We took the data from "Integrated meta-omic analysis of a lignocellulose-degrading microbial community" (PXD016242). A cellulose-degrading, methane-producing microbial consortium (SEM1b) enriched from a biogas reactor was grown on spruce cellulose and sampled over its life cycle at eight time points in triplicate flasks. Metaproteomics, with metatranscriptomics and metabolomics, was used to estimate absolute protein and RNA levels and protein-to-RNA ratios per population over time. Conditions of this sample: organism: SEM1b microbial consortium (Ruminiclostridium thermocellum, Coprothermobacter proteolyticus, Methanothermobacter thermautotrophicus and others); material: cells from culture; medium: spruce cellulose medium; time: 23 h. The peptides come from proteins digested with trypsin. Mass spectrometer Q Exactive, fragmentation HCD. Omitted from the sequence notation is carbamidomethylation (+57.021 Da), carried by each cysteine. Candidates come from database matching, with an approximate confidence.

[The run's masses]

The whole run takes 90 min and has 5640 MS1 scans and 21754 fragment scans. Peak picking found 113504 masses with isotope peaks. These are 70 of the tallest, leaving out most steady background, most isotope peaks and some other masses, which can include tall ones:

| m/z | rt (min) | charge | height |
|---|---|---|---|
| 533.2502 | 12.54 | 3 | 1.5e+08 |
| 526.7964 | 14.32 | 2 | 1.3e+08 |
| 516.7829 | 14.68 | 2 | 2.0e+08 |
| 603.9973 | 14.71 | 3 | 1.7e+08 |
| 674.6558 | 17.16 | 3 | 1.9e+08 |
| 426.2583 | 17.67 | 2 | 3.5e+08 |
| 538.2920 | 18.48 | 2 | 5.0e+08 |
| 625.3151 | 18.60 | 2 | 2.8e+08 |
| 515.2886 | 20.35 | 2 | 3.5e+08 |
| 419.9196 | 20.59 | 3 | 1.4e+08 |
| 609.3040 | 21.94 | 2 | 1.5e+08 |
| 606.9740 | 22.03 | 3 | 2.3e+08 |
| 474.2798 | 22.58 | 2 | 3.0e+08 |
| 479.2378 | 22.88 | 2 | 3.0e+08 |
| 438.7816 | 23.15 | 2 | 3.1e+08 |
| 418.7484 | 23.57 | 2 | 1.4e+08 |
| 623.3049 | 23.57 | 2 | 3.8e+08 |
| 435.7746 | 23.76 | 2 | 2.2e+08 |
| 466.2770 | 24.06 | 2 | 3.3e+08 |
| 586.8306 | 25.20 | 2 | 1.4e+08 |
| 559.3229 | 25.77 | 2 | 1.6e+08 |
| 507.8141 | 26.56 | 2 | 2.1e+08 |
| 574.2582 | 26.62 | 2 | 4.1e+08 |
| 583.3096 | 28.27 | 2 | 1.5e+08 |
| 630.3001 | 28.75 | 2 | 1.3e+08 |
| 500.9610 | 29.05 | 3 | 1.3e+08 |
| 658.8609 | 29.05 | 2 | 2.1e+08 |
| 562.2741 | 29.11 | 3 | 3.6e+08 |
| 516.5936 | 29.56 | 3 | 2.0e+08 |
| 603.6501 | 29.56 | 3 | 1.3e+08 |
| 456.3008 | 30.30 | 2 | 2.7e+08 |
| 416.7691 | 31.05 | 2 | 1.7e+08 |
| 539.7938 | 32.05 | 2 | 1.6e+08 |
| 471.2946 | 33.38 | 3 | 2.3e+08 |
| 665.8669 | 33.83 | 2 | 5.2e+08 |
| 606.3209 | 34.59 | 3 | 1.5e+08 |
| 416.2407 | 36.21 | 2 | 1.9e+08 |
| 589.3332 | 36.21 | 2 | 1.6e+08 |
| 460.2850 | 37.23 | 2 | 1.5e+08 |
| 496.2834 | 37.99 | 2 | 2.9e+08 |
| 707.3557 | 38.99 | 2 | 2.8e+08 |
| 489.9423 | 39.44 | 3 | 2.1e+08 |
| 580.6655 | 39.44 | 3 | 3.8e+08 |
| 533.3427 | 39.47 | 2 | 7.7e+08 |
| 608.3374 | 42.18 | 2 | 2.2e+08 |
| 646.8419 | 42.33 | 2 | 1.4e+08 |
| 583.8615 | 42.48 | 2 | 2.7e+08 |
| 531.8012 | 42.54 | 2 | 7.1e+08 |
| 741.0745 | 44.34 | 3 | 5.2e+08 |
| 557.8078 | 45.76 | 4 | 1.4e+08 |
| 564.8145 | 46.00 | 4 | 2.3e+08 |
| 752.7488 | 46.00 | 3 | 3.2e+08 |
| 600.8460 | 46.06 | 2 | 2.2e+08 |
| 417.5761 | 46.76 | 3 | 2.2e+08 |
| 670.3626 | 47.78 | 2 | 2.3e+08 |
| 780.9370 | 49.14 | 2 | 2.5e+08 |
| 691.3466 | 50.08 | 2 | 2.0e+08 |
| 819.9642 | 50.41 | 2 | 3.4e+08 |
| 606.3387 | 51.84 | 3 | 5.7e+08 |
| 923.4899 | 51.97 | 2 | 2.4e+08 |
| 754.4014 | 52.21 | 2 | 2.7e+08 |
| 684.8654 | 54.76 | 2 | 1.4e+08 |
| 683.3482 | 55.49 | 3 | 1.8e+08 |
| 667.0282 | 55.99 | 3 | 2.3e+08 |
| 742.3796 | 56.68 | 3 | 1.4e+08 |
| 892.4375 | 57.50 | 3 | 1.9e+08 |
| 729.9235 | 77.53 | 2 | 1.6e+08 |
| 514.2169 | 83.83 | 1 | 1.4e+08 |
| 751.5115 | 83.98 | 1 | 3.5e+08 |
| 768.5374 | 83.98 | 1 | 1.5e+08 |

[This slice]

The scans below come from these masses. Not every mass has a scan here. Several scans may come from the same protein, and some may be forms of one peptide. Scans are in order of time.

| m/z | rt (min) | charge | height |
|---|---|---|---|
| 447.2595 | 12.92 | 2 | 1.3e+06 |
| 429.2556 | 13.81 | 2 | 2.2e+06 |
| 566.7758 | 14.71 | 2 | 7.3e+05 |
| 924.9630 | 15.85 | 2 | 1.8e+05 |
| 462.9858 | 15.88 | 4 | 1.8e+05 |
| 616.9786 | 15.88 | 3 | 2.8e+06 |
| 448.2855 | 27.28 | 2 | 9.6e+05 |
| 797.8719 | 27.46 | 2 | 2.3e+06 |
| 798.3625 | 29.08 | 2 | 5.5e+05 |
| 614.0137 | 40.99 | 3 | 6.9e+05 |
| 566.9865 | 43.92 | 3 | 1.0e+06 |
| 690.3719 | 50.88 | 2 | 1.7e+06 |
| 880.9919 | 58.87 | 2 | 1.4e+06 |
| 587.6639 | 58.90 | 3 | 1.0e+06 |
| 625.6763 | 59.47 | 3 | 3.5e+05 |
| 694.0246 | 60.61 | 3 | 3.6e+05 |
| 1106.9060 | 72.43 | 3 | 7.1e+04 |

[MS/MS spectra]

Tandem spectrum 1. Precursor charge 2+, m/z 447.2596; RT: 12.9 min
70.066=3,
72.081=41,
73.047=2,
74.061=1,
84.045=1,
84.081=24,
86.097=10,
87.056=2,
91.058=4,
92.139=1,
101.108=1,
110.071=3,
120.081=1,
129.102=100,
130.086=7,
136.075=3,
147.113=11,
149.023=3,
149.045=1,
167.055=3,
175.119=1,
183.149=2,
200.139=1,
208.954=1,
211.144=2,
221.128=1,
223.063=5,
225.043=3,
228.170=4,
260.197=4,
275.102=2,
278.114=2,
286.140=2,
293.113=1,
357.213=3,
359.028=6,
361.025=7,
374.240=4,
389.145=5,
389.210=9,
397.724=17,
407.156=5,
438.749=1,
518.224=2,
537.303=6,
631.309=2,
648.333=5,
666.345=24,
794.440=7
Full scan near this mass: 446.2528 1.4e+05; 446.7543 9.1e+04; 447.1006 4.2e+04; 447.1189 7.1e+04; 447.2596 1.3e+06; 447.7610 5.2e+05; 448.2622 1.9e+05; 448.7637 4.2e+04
Peak identities:
72.081,Imm-V
84.045,Imm-E-H2O
84.081,Imm-K-NH3
86.097,Imm-L/I
87.056,Imm-N
101.108,Imm-K
129.102,y1-H2O
130.086,y1-NH3
136.075,Imm-Y
147.113,y1
211.144,b2-NH3
228.170,b2
260.197,y2
275.102,int(EY-H2O)
278.114,int(YN)
293.113,int(EY)
357.213,b3
374.240,y3
389.145,int(EYN-H2O)
389.210,y6-NH3 2+
397.724,y6 2+
407.156,int(EYN)
438.749,prec-NH3 2+
537.303,y4
648.333,y5-H2O
666.345,y5
794.440,y6
Best hit: VKEYNLK (firm, 99%)
From: Isocitrate dehydrogenase [NADP] (icd, L7VQD5, Thermoclostridium stercorarium)

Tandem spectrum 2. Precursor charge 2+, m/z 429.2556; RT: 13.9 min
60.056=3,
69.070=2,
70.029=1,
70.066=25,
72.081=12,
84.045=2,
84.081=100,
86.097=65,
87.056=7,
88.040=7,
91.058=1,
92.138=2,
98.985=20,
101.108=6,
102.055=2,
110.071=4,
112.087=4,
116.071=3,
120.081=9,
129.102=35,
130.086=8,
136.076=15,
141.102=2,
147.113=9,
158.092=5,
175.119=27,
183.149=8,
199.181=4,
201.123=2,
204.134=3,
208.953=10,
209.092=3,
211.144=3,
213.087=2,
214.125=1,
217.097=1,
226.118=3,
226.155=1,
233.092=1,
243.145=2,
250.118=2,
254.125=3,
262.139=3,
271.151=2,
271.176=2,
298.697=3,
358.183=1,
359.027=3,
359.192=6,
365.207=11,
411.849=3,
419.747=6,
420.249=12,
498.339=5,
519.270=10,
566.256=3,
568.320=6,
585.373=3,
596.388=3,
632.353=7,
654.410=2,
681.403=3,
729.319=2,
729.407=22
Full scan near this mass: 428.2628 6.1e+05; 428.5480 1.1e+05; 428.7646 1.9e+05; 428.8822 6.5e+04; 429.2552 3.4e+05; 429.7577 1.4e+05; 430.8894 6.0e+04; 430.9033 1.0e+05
Peak identities:
70.066,Imm-P
84.081,Imm-K-NH3
86.097,Imm-L/I
101.108,a1
112.087,Imm-R-NH3
158.092,y1-NH3
175.119,y1
226.155,b2
365.207,y6 2+
420.249,prec-H2O 2+
519.270,y4
632.353,y5
729.407,y6
Best hit: KPICIAR (tentative, 55%) / another sequence or form (tentative, 45%)
From: Isocitrate dehydrogenase [NADP] (icd, L7VQD5, Thermoclostridium stercorarium), if the peptide is right

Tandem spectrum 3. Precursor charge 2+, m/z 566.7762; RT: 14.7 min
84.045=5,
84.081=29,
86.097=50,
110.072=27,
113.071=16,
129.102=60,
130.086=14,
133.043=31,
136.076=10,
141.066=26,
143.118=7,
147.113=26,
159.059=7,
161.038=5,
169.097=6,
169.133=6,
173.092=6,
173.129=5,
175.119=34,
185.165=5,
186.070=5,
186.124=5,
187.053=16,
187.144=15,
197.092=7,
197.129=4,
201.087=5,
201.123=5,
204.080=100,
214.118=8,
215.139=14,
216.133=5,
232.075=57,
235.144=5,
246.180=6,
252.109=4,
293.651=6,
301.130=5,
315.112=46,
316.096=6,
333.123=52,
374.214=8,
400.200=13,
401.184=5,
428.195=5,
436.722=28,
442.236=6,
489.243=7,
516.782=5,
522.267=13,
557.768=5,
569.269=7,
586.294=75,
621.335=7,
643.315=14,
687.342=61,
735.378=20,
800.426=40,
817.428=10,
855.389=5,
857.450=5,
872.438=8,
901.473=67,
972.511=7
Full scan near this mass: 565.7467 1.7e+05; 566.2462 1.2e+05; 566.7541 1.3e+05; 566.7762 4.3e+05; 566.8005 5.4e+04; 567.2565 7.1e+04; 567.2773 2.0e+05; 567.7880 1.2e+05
Peak identities:
84.045,Imm-E-H2O
86.097,Imm-L/I
133.043,a1
173.092,int(AT)
175.119,y1
187.144,int(TI-CO)
197.129,int(TI-H2O)
201.087,int(AE)
204.080,a2
215.139,int(TI)
232.075,b2
293.651,y5 2+
315.112,b3-H2O
333.123,b3
428.195,b4-H2O
442.236,y8-H2O 2+
489.243,y4
557.768,prec-H2O 2+
569.269,y5-NH3
586.294,y5
687.342,y6
800.426,y7
901.473,y8
972.511,y9
Best hit: CATITPNAER (firm, 99%)
From: Isocitrate dehydrogenase [NADP] (icd, L7VQD5, Thermoclostridium stercorarium)

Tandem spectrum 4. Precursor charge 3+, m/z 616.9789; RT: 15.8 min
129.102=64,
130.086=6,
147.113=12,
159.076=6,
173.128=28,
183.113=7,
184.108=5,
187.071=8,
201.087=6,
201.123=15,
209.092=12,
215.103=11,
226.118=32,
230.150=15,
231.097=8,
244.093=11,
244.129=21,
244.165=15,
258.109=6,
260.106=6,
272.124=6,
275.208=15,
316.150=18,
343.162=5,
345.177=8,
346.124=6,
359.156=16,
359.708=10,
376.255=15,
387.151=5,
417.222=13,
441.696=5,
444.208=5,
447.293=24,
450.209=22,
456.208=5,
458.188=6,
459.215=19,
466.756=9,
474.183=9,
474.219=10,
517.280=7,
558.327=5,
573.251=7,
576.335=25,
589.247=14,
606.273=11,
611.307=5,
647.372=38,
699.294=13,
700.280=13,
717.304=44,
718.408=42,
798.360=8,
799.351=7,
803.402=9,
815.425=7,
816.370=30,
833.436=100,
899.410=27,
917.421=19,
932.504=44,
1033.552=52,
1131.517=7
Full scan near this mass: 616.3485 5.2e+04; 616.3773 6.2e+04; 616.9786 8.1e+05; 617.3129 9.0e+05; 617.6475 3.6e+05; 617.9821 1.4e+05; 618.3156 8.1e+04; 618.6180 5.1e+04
Peak identities:
129.102,y1-H2O
130.086,y1-NH3
147.113,y1
159.076,int(DA-CO)
173.128,int(VT-CO)
183.113,int(VT-H2O)
187.071,int(DA)
201.087,int(AE)
201.123,int(VT)
215.103,int(VD)
226.118,b2-H2O
230.150,int(KT)
231.097,int(TE)
244.093,int(DQ)
244.129,b2
258.109,int(DAA)
272.124,int(AAE)
275.208,y2
316.150,int(TVD)
343.162,int(DQV)
345.177,b3
346.124,int(TED)
359.156,b6 2+
359.708,y7 2+
376.255,y3
387.151,int(DAAE)
417.222,y8 2+
444.208,int(DQVT)
447.293,y4
450.209,b8-H2O 2+
456.208,b4-H2O
459.215,b8 2+
466.756,y9 2+
474.183,int(TEDQ)
474.219,b4
517.280,y10 2+
558.327,y5-H2O
576.335,y5
589.247,b5
611.307,prec-NH3 3+
647.372,y6
699.294,b6-H2O
700.280,b6-NH3
717.304,b6
718.408,y7
798.360,b7-H2O
799.351,b7-NH3
803.402,y15 2+
815.425,y8-H2O
816.370,b7
833.436,y8
899.410,b8-H2O
917.421,b8
932.504,y9
1033.552,y10
1131.517,b10
Best hit: DKTEDQVTVDAAEATKK (firm, 99%)
From: Isocitrate dehydrogenase [NADP] (icd, L7VQD5, Thermoclostridium stercorarium)

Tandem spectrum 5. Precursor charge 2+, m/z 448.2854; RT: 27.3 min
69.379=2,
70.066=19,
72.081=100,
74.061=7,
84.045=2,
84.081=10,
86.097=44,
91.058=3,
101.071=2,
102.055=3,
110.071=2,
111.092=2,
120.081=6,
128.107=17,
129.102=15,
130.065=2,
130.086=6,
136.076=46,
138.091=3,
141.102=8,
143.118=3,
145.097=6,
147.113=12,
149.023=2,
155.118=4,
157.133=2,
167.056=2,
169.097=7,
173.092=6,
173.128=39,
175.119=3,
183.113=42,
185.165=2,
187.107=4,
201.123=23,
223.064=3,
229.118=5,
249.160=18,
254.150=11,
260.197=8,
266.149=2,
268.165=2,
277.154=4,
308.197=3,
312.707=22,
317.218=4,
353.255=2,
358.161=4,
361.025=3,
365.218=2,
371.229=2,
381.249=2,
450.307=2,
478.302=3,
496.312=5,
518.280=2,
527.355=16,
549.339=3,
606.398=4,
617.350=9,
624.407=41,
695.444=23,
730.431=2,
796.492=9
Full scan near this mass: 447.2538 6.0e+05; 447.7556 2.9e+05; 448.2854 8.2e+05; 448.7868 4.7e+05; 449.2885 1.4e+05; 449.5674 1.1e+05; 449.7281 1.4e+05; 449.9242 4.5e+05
Peak identities:
70.066,Imm-P
72.081,Imm-V
74.061,Imm-T
84.081,Imm-K-NH3
86.097,Imm-L/I
129.102,y1-H2O
130.086,y1-NH3
141.102,int(AP-CO)
145.097,int(TA-CO)
147.113,y1
169.097,int(AP)
173.092,int(TA)
173.128,a2
183.113,b2-H2O
201.123,b2
254.150,b3-H2O
260.197,y2
266.149,int(APP)
268.165,int(PLG)
308.197,int(PPL)
312.707,y6 2+
317.218,y3
365.218,int(PPLG)
381.249,int(PLGL)
478.302,int(PPLGL)
527.355,y5
624.407,y6
695.444,y7
796.492,y8
Best hit: VTAPPLGLK (firm, 99%)
From: Extracellular solute-binding protein family 1 (Cthe_1957, A3DGU6, Acetivibrio thermocellus)

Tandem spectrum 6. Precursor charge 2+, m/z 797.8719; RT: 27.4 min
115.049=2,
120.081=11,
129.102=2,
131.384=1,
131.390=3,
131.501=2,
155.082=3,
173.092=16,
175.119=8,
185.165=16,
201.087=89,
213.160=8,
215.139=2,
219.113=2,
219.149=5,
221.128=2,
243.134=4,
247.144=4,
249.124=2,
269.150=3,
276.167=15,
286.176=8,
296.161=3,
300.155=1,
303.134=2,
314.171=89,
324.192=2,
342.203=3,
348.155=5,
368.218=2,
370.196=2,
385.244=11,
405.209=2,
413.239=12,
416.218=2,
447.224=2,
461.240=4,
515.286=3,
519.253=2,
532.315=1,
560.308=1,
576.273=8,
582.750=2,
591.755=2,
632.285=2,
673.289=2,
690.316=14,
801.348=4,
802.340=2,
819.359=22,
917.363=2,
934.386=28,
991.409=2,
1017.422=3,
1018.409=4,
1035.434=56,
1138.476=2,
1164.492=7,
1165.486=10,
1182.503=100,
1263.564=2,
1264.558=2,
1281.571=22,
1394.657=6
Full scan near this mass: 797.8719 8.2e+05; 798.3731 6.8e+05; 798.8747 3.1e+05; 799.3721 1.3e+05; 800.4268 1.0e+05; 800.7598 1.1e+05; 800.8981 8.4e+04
Peak identities:
120.081,Imm-F
173.092,a2
175.119,y1
185.165,int(LV-CO)
201.087,b2
213.160,int(LV)
215.139,int(EL-CO)
219.149,int(VF-CO)
221.128,int(FT-CO)
243.134,int(EL)
247.144,int(VF)
249.124,int(FT)
276.167,y2
286.176,a3
296.161,b3-H2O
314.171,b3
324.192,int(ELV-H2O)
342.203,int(ELV)
385.244,a4
405.209,y3
413.239,b4
519.253,y4
532.315,a5
560.308,b5
576.273,y5
582.750,y10-H2O 2+
591.755,y10 2+
632.285,y11-H2O 2+
673.289,y6-NH3
690.316,y6
801.348,y7-H2O
802.340,y7-NH3
819.359,y7
917.363,y8-NH3
934.386,y8
1017.422,y9-H2O
1018.409,y9-NH3
1035.434,y9
1164.492,y10-H2O
1182.503,y10
1263.564,y11-H2O
1264.558,y11-H2O isotope
1281.571,y11
1394.657,y12
Best hit: AELVFTDENGNETR (firm, 99%)
From: Isocitrate dehydrogenase [NADP] (icd, L7VQD5, Thermoclostridium stercorarium)

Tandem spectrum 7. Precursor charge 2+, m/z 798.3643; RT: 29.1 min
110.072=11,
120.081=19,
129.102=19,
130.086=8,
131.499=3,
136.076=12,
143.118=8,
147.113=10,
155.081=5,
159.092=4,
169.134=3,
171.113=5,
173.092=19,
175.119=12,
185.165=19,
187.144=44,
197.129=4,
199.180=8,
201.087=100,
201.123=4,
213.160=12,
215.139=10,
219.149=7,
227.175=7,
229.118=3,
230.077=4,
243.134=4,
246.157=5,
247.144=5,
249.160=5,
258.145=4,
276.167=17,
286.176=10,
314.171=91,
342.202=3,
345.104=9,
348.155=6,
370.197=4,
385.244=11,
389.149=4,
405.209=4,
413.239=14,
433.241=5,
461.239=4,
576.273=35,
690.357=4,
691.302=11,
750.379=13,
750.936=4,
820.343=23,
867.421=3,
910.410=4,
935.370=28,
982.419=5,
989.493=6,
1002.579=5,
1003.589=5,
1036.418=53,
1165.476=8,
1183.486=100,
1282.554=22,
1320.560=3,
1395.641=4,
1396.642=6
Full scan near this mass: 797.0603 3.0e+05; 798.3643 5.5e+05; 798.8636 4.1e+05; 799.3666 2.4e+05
Against scan 6, this peptide measures about 0.98 Da heavier. Recurring here: that scan's b2, b3, b4, y1, y2, y3 and y5. Shifted by that mass: scan 6's y6 to 691.302, y7 to 820.343, y8 to 935.370, y9 to 1036.418, y10 to 1183.486.
Peak identities:
120.081,Imm-F
173.092,a2
175.119,y1
185.165,int(LV-CO)
201.087,b2
213.160,int(LV)
215.139,int(EL-CO)
219.149,int(VF-CO)
243.134,int(EL)
247.144,int(VF)
276.167,y2
286.176,a3
314.171,b3
342.202,int(ELV)
385.244,a4
405.209,y3
413.239,b4
576.273,y5
691.302,y6
820.343,y7
935.370,y8
1036.418,y9
1165.476,y10-H2O
1183.486,y10
1282.554,y11
1320.560,b12
1395.641,y12
1396.642,y12 isotope
Best hit: AELVFTDEN[+0.9840]GNETR (firm, 99%)
From: Isocitrate dehydrogenase [NADP] (icd, L7VQD5, Thermoclostridium stercorarium)

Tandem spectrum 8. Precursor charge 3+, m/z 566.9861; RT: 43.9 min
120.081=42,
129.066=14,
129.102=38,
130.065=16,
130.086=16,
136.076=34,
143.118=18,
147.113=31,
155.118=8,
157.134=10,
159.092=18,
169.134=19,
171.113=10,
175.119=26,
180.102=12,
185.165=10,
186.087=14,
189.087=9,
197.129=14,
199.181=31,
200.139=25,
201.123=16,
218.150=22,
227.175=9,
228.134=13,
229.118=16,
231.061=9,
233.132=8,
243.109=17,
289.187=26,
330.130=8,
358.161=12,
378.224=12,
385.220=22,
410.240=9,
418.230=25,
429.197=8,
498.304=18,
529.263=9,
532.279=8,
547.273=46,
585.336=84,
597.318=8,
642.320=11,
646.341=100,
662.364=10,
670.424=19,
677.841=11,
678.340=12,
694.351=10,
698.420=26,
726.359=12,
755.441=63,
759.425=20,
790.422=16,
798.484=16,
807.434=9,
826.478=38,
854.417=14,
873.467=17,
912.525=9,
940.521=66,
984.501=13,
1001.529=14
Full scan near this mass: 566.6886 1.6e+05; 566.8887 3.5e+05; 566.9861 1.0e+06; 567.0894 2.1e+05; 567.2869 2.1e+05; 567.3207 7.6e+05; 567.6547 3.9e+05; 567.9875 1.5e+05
Peak identities:
129.066,int(GA)
129.102,y1-H2O
130.086,y1-NH3
143.118,int(IG-CO)
147.113,y1
171.113,int(IG)
186.087,int(AN)
200.139,y2-H2O
201.123,y2-NH3
218.150,y2
228.134,int(NI)
229.118,int(LD)
243.109,int(GAN)
289.187,y3
330.130,int(EEA)
358.161,int(VEE)
378.224,b7 2+
385.220,b3
418.230,y4
429.197,int(VEEA)
498.304,b4
529.263,y5-H2O
547.273,y5
585.336,b5
646.341,y6
670.424,a6
698.420,b6
755.441,b7
759.425,y7
798.484,a8
826.478,b8
873.467,y8
912.525,a9
940.521,b9
984.501,y10-NH3
1001.529,y10
Best hit: RLDLSIGANIVEEAAK (firm, 99%)
From: Extracellular solute-binding protein family 1 (Cthe_1957, A3DGU6, Acetivibrio thermocellus)

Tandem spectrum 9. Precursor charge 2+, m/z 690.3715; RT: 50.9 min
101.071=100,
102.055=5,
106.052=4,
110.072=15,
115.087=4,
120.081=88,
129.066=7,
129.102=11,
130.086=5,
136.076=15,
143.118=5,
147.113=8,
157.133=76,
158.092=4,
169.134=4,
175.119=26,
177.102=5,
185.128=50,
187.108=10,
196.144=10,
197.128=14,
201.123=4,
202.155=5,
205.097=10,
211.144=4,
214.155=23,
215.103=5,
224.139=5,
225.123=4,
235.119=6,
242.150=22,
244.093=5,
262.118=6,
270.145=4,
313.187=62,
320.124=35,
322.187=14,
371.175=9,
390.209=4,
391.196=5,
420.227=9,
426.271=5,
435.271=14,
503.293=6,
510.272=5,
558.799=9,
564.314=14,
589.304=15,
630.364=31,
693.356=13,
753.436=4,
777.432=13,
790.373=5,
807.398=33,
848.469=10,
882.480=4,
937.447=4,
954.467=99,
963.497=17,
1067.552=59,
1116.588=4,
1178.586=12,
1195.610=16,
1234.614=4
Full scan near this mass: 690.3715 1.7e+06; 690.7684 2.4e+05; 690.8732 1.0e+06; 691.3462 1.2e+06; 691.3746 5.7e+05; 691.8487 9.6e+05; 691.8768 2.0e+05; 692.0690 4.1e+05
Peak identities:
101.071,Imm-Q
102.055,Imm-E
120.081,Imm-F
157.133,a2
158.092,y1-NH3
175.119,y1
185.128,b2
214.155,int(LQ-CO)
242.150,int(LQ)
244.093,int(NE)
262.118,int(FN)
313.187,b3
322.187,y2
426.271,b4
435.271,y3
564.314,y4
589.304,y9-H2O 2+
693.356,y5
790.373,y6-NH3
807.398,y6
937.447,y7-NH3
954.467,y7
1067.552,y8
1178.586,y9-NH3
1195.610,y9
Best hit: ALQIFNEEIFR (firm, 99%)
From: Extracellular solute-binding protein family 1 (Cthe_1957, A3DGU6, Acetivibrio thermocellus)
Probably mixed in: FGDVDAFPLCIK (2+), giving y1 147.113, b2 205.097, b3 320.124, y3 420.227, y5 630.364, y6 777.432, y7 848.469, y8 963.497, y11 1234.614

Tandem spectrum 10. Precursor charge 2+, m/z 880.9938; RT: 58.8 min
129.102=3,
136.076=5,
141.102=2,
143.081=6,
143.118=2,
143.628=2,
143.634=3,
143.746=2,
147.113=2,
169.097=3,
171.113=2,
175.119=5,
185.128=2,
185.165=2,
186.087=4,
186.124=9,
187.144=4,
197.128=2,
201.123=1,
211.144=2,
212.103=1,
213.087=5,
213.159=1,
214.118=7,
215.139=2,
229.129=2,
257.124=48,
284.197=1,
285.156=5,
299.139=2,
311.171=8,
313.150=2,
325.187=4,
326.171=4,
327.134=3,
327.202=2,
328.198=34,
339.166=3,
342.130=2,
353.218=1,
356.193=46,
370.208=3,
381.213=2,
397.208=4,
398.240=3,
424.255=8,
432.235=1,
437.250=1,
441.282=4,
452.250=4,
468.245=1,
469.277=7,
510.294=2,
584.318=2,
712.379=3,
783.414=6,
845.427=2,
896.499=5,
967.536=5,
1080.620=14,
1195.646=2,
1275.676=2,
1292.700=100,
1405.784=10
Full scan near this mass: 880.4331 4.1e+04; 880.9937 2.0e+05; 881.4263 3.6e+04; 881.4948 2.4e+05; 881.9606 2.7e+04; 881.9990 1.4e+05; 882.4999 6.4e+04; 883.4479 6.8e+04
Peak identities:
136.076,Imm-Y
143.081,b2
175.119,y1
185.128,int(LA)
185.165,int(IV-CO)
186.087,int(AN)
197.128,int(VP)
213.087,int(PD)
213.159,int(IV)
229.129,a3
257.124,b3
326.171,int(PDL)
327.202,int(NIV)
370.208,b4
397.208,int(PDLA)
398.240,int(ANIV)
424.255,int(NIVP)
437.250,y3
441.282,a5
452.250,b5-NH3
469.277,b5
510.294,int(PDLAI)
584.318,y4
712.379,y5
783.414,y6
896.499,y7
967.536,y8
1080.620,y9
1195.646,y10
1275.676,y11-NH3
1292.700,y11
Best hit: AANIVPDLAIAQFYVR (firm, 99%)
From: Peptidase M20 domain-containing protein 2 (SAMN05660923_00269, A0A1H2R1H6, Tepidimicrobium xylanilyticum)

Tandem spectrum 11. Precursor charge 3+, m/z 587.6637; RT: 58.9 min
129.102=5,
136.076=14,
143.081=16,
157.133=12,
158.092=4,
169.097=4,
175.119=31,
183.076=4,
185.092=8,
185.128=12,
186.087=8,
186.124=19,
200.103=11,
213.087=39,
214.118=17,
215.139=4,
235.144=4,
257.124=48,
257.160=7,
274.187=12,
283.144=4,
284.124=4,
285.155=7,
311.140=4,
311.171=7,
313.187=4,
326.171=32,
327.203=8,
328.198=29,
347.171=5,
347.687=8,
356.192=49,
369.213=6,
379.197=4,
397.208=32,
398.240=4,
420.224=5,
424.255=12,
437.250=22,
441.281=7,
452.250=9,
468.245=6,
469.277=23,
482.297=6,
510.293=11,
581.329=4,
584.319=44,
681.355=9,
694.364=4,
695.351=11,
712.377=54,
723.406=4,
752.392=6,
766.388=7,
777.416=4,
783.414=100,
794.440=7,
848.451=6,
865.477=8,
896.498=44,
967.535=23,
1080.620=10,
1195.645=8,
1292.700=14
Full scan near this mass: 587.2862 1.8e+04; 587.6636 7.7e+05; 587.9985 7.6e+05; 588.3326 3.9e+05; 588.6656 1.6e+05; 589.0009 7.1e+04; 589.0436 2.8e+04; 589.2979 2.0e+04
Same neutral mass as scan 10, in a different charge state and at about the same time. Shared peaks include scan 10's y4, y5, y6, y7, y8, y9, y10 and y11.
Peak identities:
136.076,Imm-Y
143.081,b2
157.133,int(LA-CO)
158.092,y1-NH3
175.119,y1
185.092,int(PD-CO)
185.128,int(LA)
186.087,int(AN)
200.103,int(AQ)
213.087,int(PD)
257.124,b3
257.160,y2-NH3
274.187,y2
283.144,int(FY-CO)
311.140,int(FY)
313.187,int(IAQ)
326.171,int(PDL)
327.203,int(NIV)
347.171,int(AQF)
397.208,int(PDLA)
398.240,int(ANIV)
420.224,y3-NH3
424.255,int(NIVP)
437.250,y3
441.281,a5
452.250,b5-NH3
469.277,b5
510.293,int(PDLAI)
581.329,int(PDLAIA)
584.319,y4
681.355,b7
695.351,y5-NH3
712.377,y5
766.388,y6-NH3
777.416,b8-NH3
783.414,y6
794.440,b8
848.451,b9-NH3
865.477,b9
896.498,y7
967.535,y8
1080.620,y9
1195.645,y10
1292.700,y11
Best hit: AANIVPDLAIAQFYVR (good, 95%)
From: Peptidase M20 domain-containing protein 2 (SAMN05660923_00269, A0A1H2R1H6, Tepidimicrobium xylanilyticum)

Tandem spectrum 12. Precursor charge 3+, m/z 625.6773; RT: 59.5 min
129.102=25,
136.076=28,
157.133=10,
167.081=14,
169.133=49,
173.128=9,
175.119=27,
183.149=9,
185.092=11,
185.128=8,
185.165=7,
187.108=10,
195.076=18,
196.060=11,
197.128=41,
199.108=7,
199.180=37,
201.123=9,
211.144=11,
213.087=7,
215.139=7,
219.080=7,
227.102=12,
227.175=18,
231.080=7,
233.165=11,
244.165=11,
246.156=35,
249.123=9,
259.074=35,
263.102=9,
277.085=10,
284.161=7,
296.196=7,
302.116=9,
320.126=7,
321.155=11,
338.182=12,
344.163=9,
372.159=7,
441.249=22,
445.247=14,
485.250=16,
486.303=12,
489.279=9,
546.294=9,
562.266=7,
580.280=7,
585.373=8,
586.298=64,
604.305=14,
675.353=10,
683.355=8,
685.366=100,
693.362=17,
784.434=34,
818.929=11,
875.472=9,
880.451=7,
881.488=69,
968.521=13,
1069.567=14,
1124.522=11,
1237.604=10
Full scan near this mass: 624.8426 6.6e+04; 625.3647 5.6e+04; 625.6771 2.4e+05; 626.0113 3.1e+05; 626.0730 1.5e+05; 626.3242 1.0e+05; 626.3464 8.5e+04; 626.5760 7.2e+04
Peak identities:
136.076,Imm-Y
157.133,int(LA-CO)
167.081,int(SP-H2O)
169.133,int(PV-CO)
173.128,int(VT-CO)
175.119,y1
185.092,int(SP)
185.128,int(LA)
197.128,int(PV)
199.180,a2
201.123,int(VT)
215.139,int(LT)
219.080,int(AM[+15.9949])
227.175,b2
249.123,int(TF)
284.161,int(SPV)
296.196,int(PVV)
302.116,int(AM[+15.9949]T-H2O)
320.126,int(AM[+15.9949]T)
321.155,y2-NH3
338.182,y2
441.249,y7 2+
445.247,b4
485.250,y3
546.294,b5
586.298,y4
675.353,b6-H2O
685.366,y5
693.362,b6
784.434,y6
881.488,y7
968.521,y8
1069.567,y9
Best hit: LLAM[+15.9949]TFLTSPVVTFYR (firm, 99%)
From: Extracellular solute-binding protein family 1 (Cthe_1957, A3DGU6, Acetivibrio thermocellus)

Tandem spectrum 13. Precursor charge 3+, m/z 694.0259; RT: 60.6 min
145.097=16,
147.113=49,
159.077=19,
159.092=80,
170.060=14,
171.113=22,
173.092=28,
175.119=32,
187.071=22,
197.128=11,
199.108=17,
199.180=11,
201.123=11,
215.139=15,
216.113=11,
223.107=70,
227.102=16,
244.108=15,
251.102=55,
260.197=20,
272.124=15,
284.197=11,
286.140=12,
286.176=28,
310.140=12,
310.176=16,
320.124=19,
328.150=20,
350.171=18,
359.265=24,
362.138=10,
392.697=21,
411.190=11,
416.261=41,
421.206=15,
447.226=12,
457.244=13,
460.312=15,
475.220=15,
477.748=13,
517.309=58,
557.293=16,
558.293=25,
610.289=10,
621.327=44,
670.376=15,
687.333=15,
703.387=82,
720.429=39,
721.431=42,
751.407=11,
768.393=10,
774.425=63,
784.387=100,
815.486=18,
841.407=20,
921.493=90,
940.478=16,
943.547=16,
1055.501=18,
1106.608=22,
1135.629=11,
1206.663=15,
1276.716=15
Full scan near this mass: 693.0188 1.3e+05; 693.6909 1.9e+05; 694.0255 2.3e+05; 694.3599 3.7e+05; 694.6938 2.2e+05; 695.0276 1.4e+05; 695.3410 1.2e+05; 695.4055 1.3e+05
Peak identities:
159.077,a2
159.092,Imm-W
175.119,y1
187.071,b2
286.140,int(PTS)
286.176,int(ATI)
310.140,int(EPT-H2O)
328.150,int(EPT)
416.261,y4
517.309,y5
703.387,y6
774.425,y7
921.493,y8
1135.629,y10
1206.663,y11
Best hit: GEPTSTNSVATIFAWTGALR at M+1 (good, 90%)
From: Isocitrate dehydrogenase [NADP] (icd, L7VQD5, Thermoclostridium stercorarium)

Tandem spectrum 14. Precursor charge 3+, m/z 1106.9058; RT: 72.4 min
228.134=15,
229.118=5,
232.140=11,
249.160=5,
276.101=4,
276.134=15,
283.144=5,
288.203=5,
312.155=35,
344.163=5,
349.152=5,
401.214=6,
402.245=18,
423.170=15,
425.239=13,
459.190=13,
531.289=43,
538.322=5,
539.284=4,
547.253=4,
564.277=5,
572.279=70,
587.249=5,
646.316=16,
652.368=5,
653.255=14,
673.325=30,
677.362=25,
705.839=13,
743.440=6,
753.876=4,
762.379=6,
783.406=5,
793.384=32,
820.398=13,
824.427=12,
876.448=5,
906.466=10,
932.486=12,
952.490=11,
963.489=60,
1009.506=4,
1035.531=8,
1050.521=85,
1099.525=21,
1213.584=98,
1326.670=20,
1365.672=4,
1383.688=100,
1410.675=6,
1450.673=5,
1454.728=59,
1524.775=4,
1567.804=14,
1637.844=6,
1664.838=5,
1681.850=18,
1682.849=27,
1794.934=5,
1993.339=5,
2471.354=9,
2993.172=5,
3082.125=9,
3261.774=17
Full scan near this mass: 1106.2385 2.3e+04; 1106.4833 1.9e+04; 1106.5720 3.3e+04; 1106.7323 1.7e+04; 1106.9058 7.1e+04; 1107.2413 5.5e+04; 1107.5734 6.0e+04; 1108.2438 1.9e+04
Peak identities:
228.134,int(IN)
229.118,int(DI)
276.101,int(QM[+15.9949])
276.134,int(FQ)
288.203,y2
312.155,int(PVD)
344.163,int(M[+15.9949]PV)
349.152,int(GQY)
401.214,b4
402.245,y3
423.170,int(FQM[+15.9949])
425.239,int(PVDI)
459.190,int(M[+15.9949]PVD)
531.289,y4
538.322,int(PVDII)
547.253,b5-NH3
564.277,b5
646.316,y5
652.368,int(PVDIIN)
677.362,b6
705.839,b12 2+
762.379,b13 2+
793.384,y6
824.427,b7
906.466,y7
932.486,b16 2+
952.490,b8
963.489,y8
1035.531,b9-CH4SO
1050.521,y9
1099.525,b9
1213.584,y10
1326.670,y11
1365.672,y12-H2O
1383.688,y12
1410.675,b12
1454.728,y13
1567.804,y14
1664.838,y15-NH3
1681.850,y15
1682.849,y15 isotope
1794.934,y16
Best hit: SKGQYIFQM[+15.9949]PVDIINLAGLYSGIFDENLR at M+1 (firm, 99%)
From: Extracellular solute-binding protein family 1 (Cthe_1957, A3DGU6, Acetivibrio thermocellus)

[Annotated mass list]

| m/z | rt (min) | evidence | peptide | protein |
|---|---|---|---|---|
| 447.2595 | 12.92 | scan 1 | VKEYNLK | icd |
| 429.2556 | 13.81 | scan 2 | KPICIAR (uncertain) | icd, if the peptide is right |
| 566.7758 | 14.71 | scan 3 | CATITPNAER | icd |
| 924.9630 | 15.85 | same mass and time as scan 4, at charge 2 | DKTEDQVTVDAAEATKK | icd |
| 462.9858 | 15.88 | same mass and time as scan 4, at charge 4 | DKTEDQVTVDAAEATKK | icd |
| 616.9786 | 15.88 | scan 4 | DKTEDQVTVDAAEATKK | icd |
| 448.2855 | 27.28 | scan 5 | VTAPPLGLK | Extracellular solute-binding protein family 1 (A3DGU6) |
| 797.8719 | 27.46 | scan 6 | AELVFTDENGNETR | icd |
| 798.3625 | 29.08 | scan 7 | AELVFTDEN[+0.9840]GNETR | icd |
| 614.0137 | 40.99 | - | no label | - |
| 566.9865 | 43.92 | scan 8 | RLDLSIGANIVEEAAK | Extracellular solute-binding protein family 1 (A3DGU6) |
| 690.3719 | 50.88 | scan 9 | ALQIFNEEIFR | Extracellular solute-binding protein family 1 (A3DGU6) |
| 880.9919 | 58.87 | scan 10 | AANIVPDLAIAQFYVR | Peptidase M20 domain-containing protein 2 (A0A1H2R1H6) |
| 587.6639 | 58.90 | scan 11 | AANIVPDLAIAQFYVR | Peptidase M20 domain-containing protein 2 (A0A1H2R1H6) |
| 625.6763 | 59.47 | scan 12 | LLAM[+15.9949]TFLTSPVVTFYR | Extracellular solute-binding protein family 1 (A3DGU6) |
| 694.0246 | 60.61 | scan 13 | GEPTSTNSVATIFAWTGALR at M+1 | icd |
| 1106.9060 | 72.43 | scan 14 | SKGQYIFQM[+15.9949]PVDIINLAGLYSGIFDENLR at M+1 | Extracellular solute-binding protein family 1 (A3DGU6) |

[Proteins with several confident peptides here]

- Scans 1, 3, 4, 6, 7 and 13: 5 peptides of Isocitrate dehydrogenase [NADP] (icd, L7VQD5, Thermoclostridium stercorarium). These scans cover residues 50-66, 73-89, 152-165 and 319-338 of its 404 residues. Scan 2 may belong here too.
- Scans 5, 8, 9, 12 and 14: 5 peptides of Extracellular solute-binding protein family 1 (Cthe_1957, A3DGU6, Acetivibrio thermocellus). These scans cover residues 154-169, 204-232, 252-267, 302-310 and 398-408 of its 446 residues.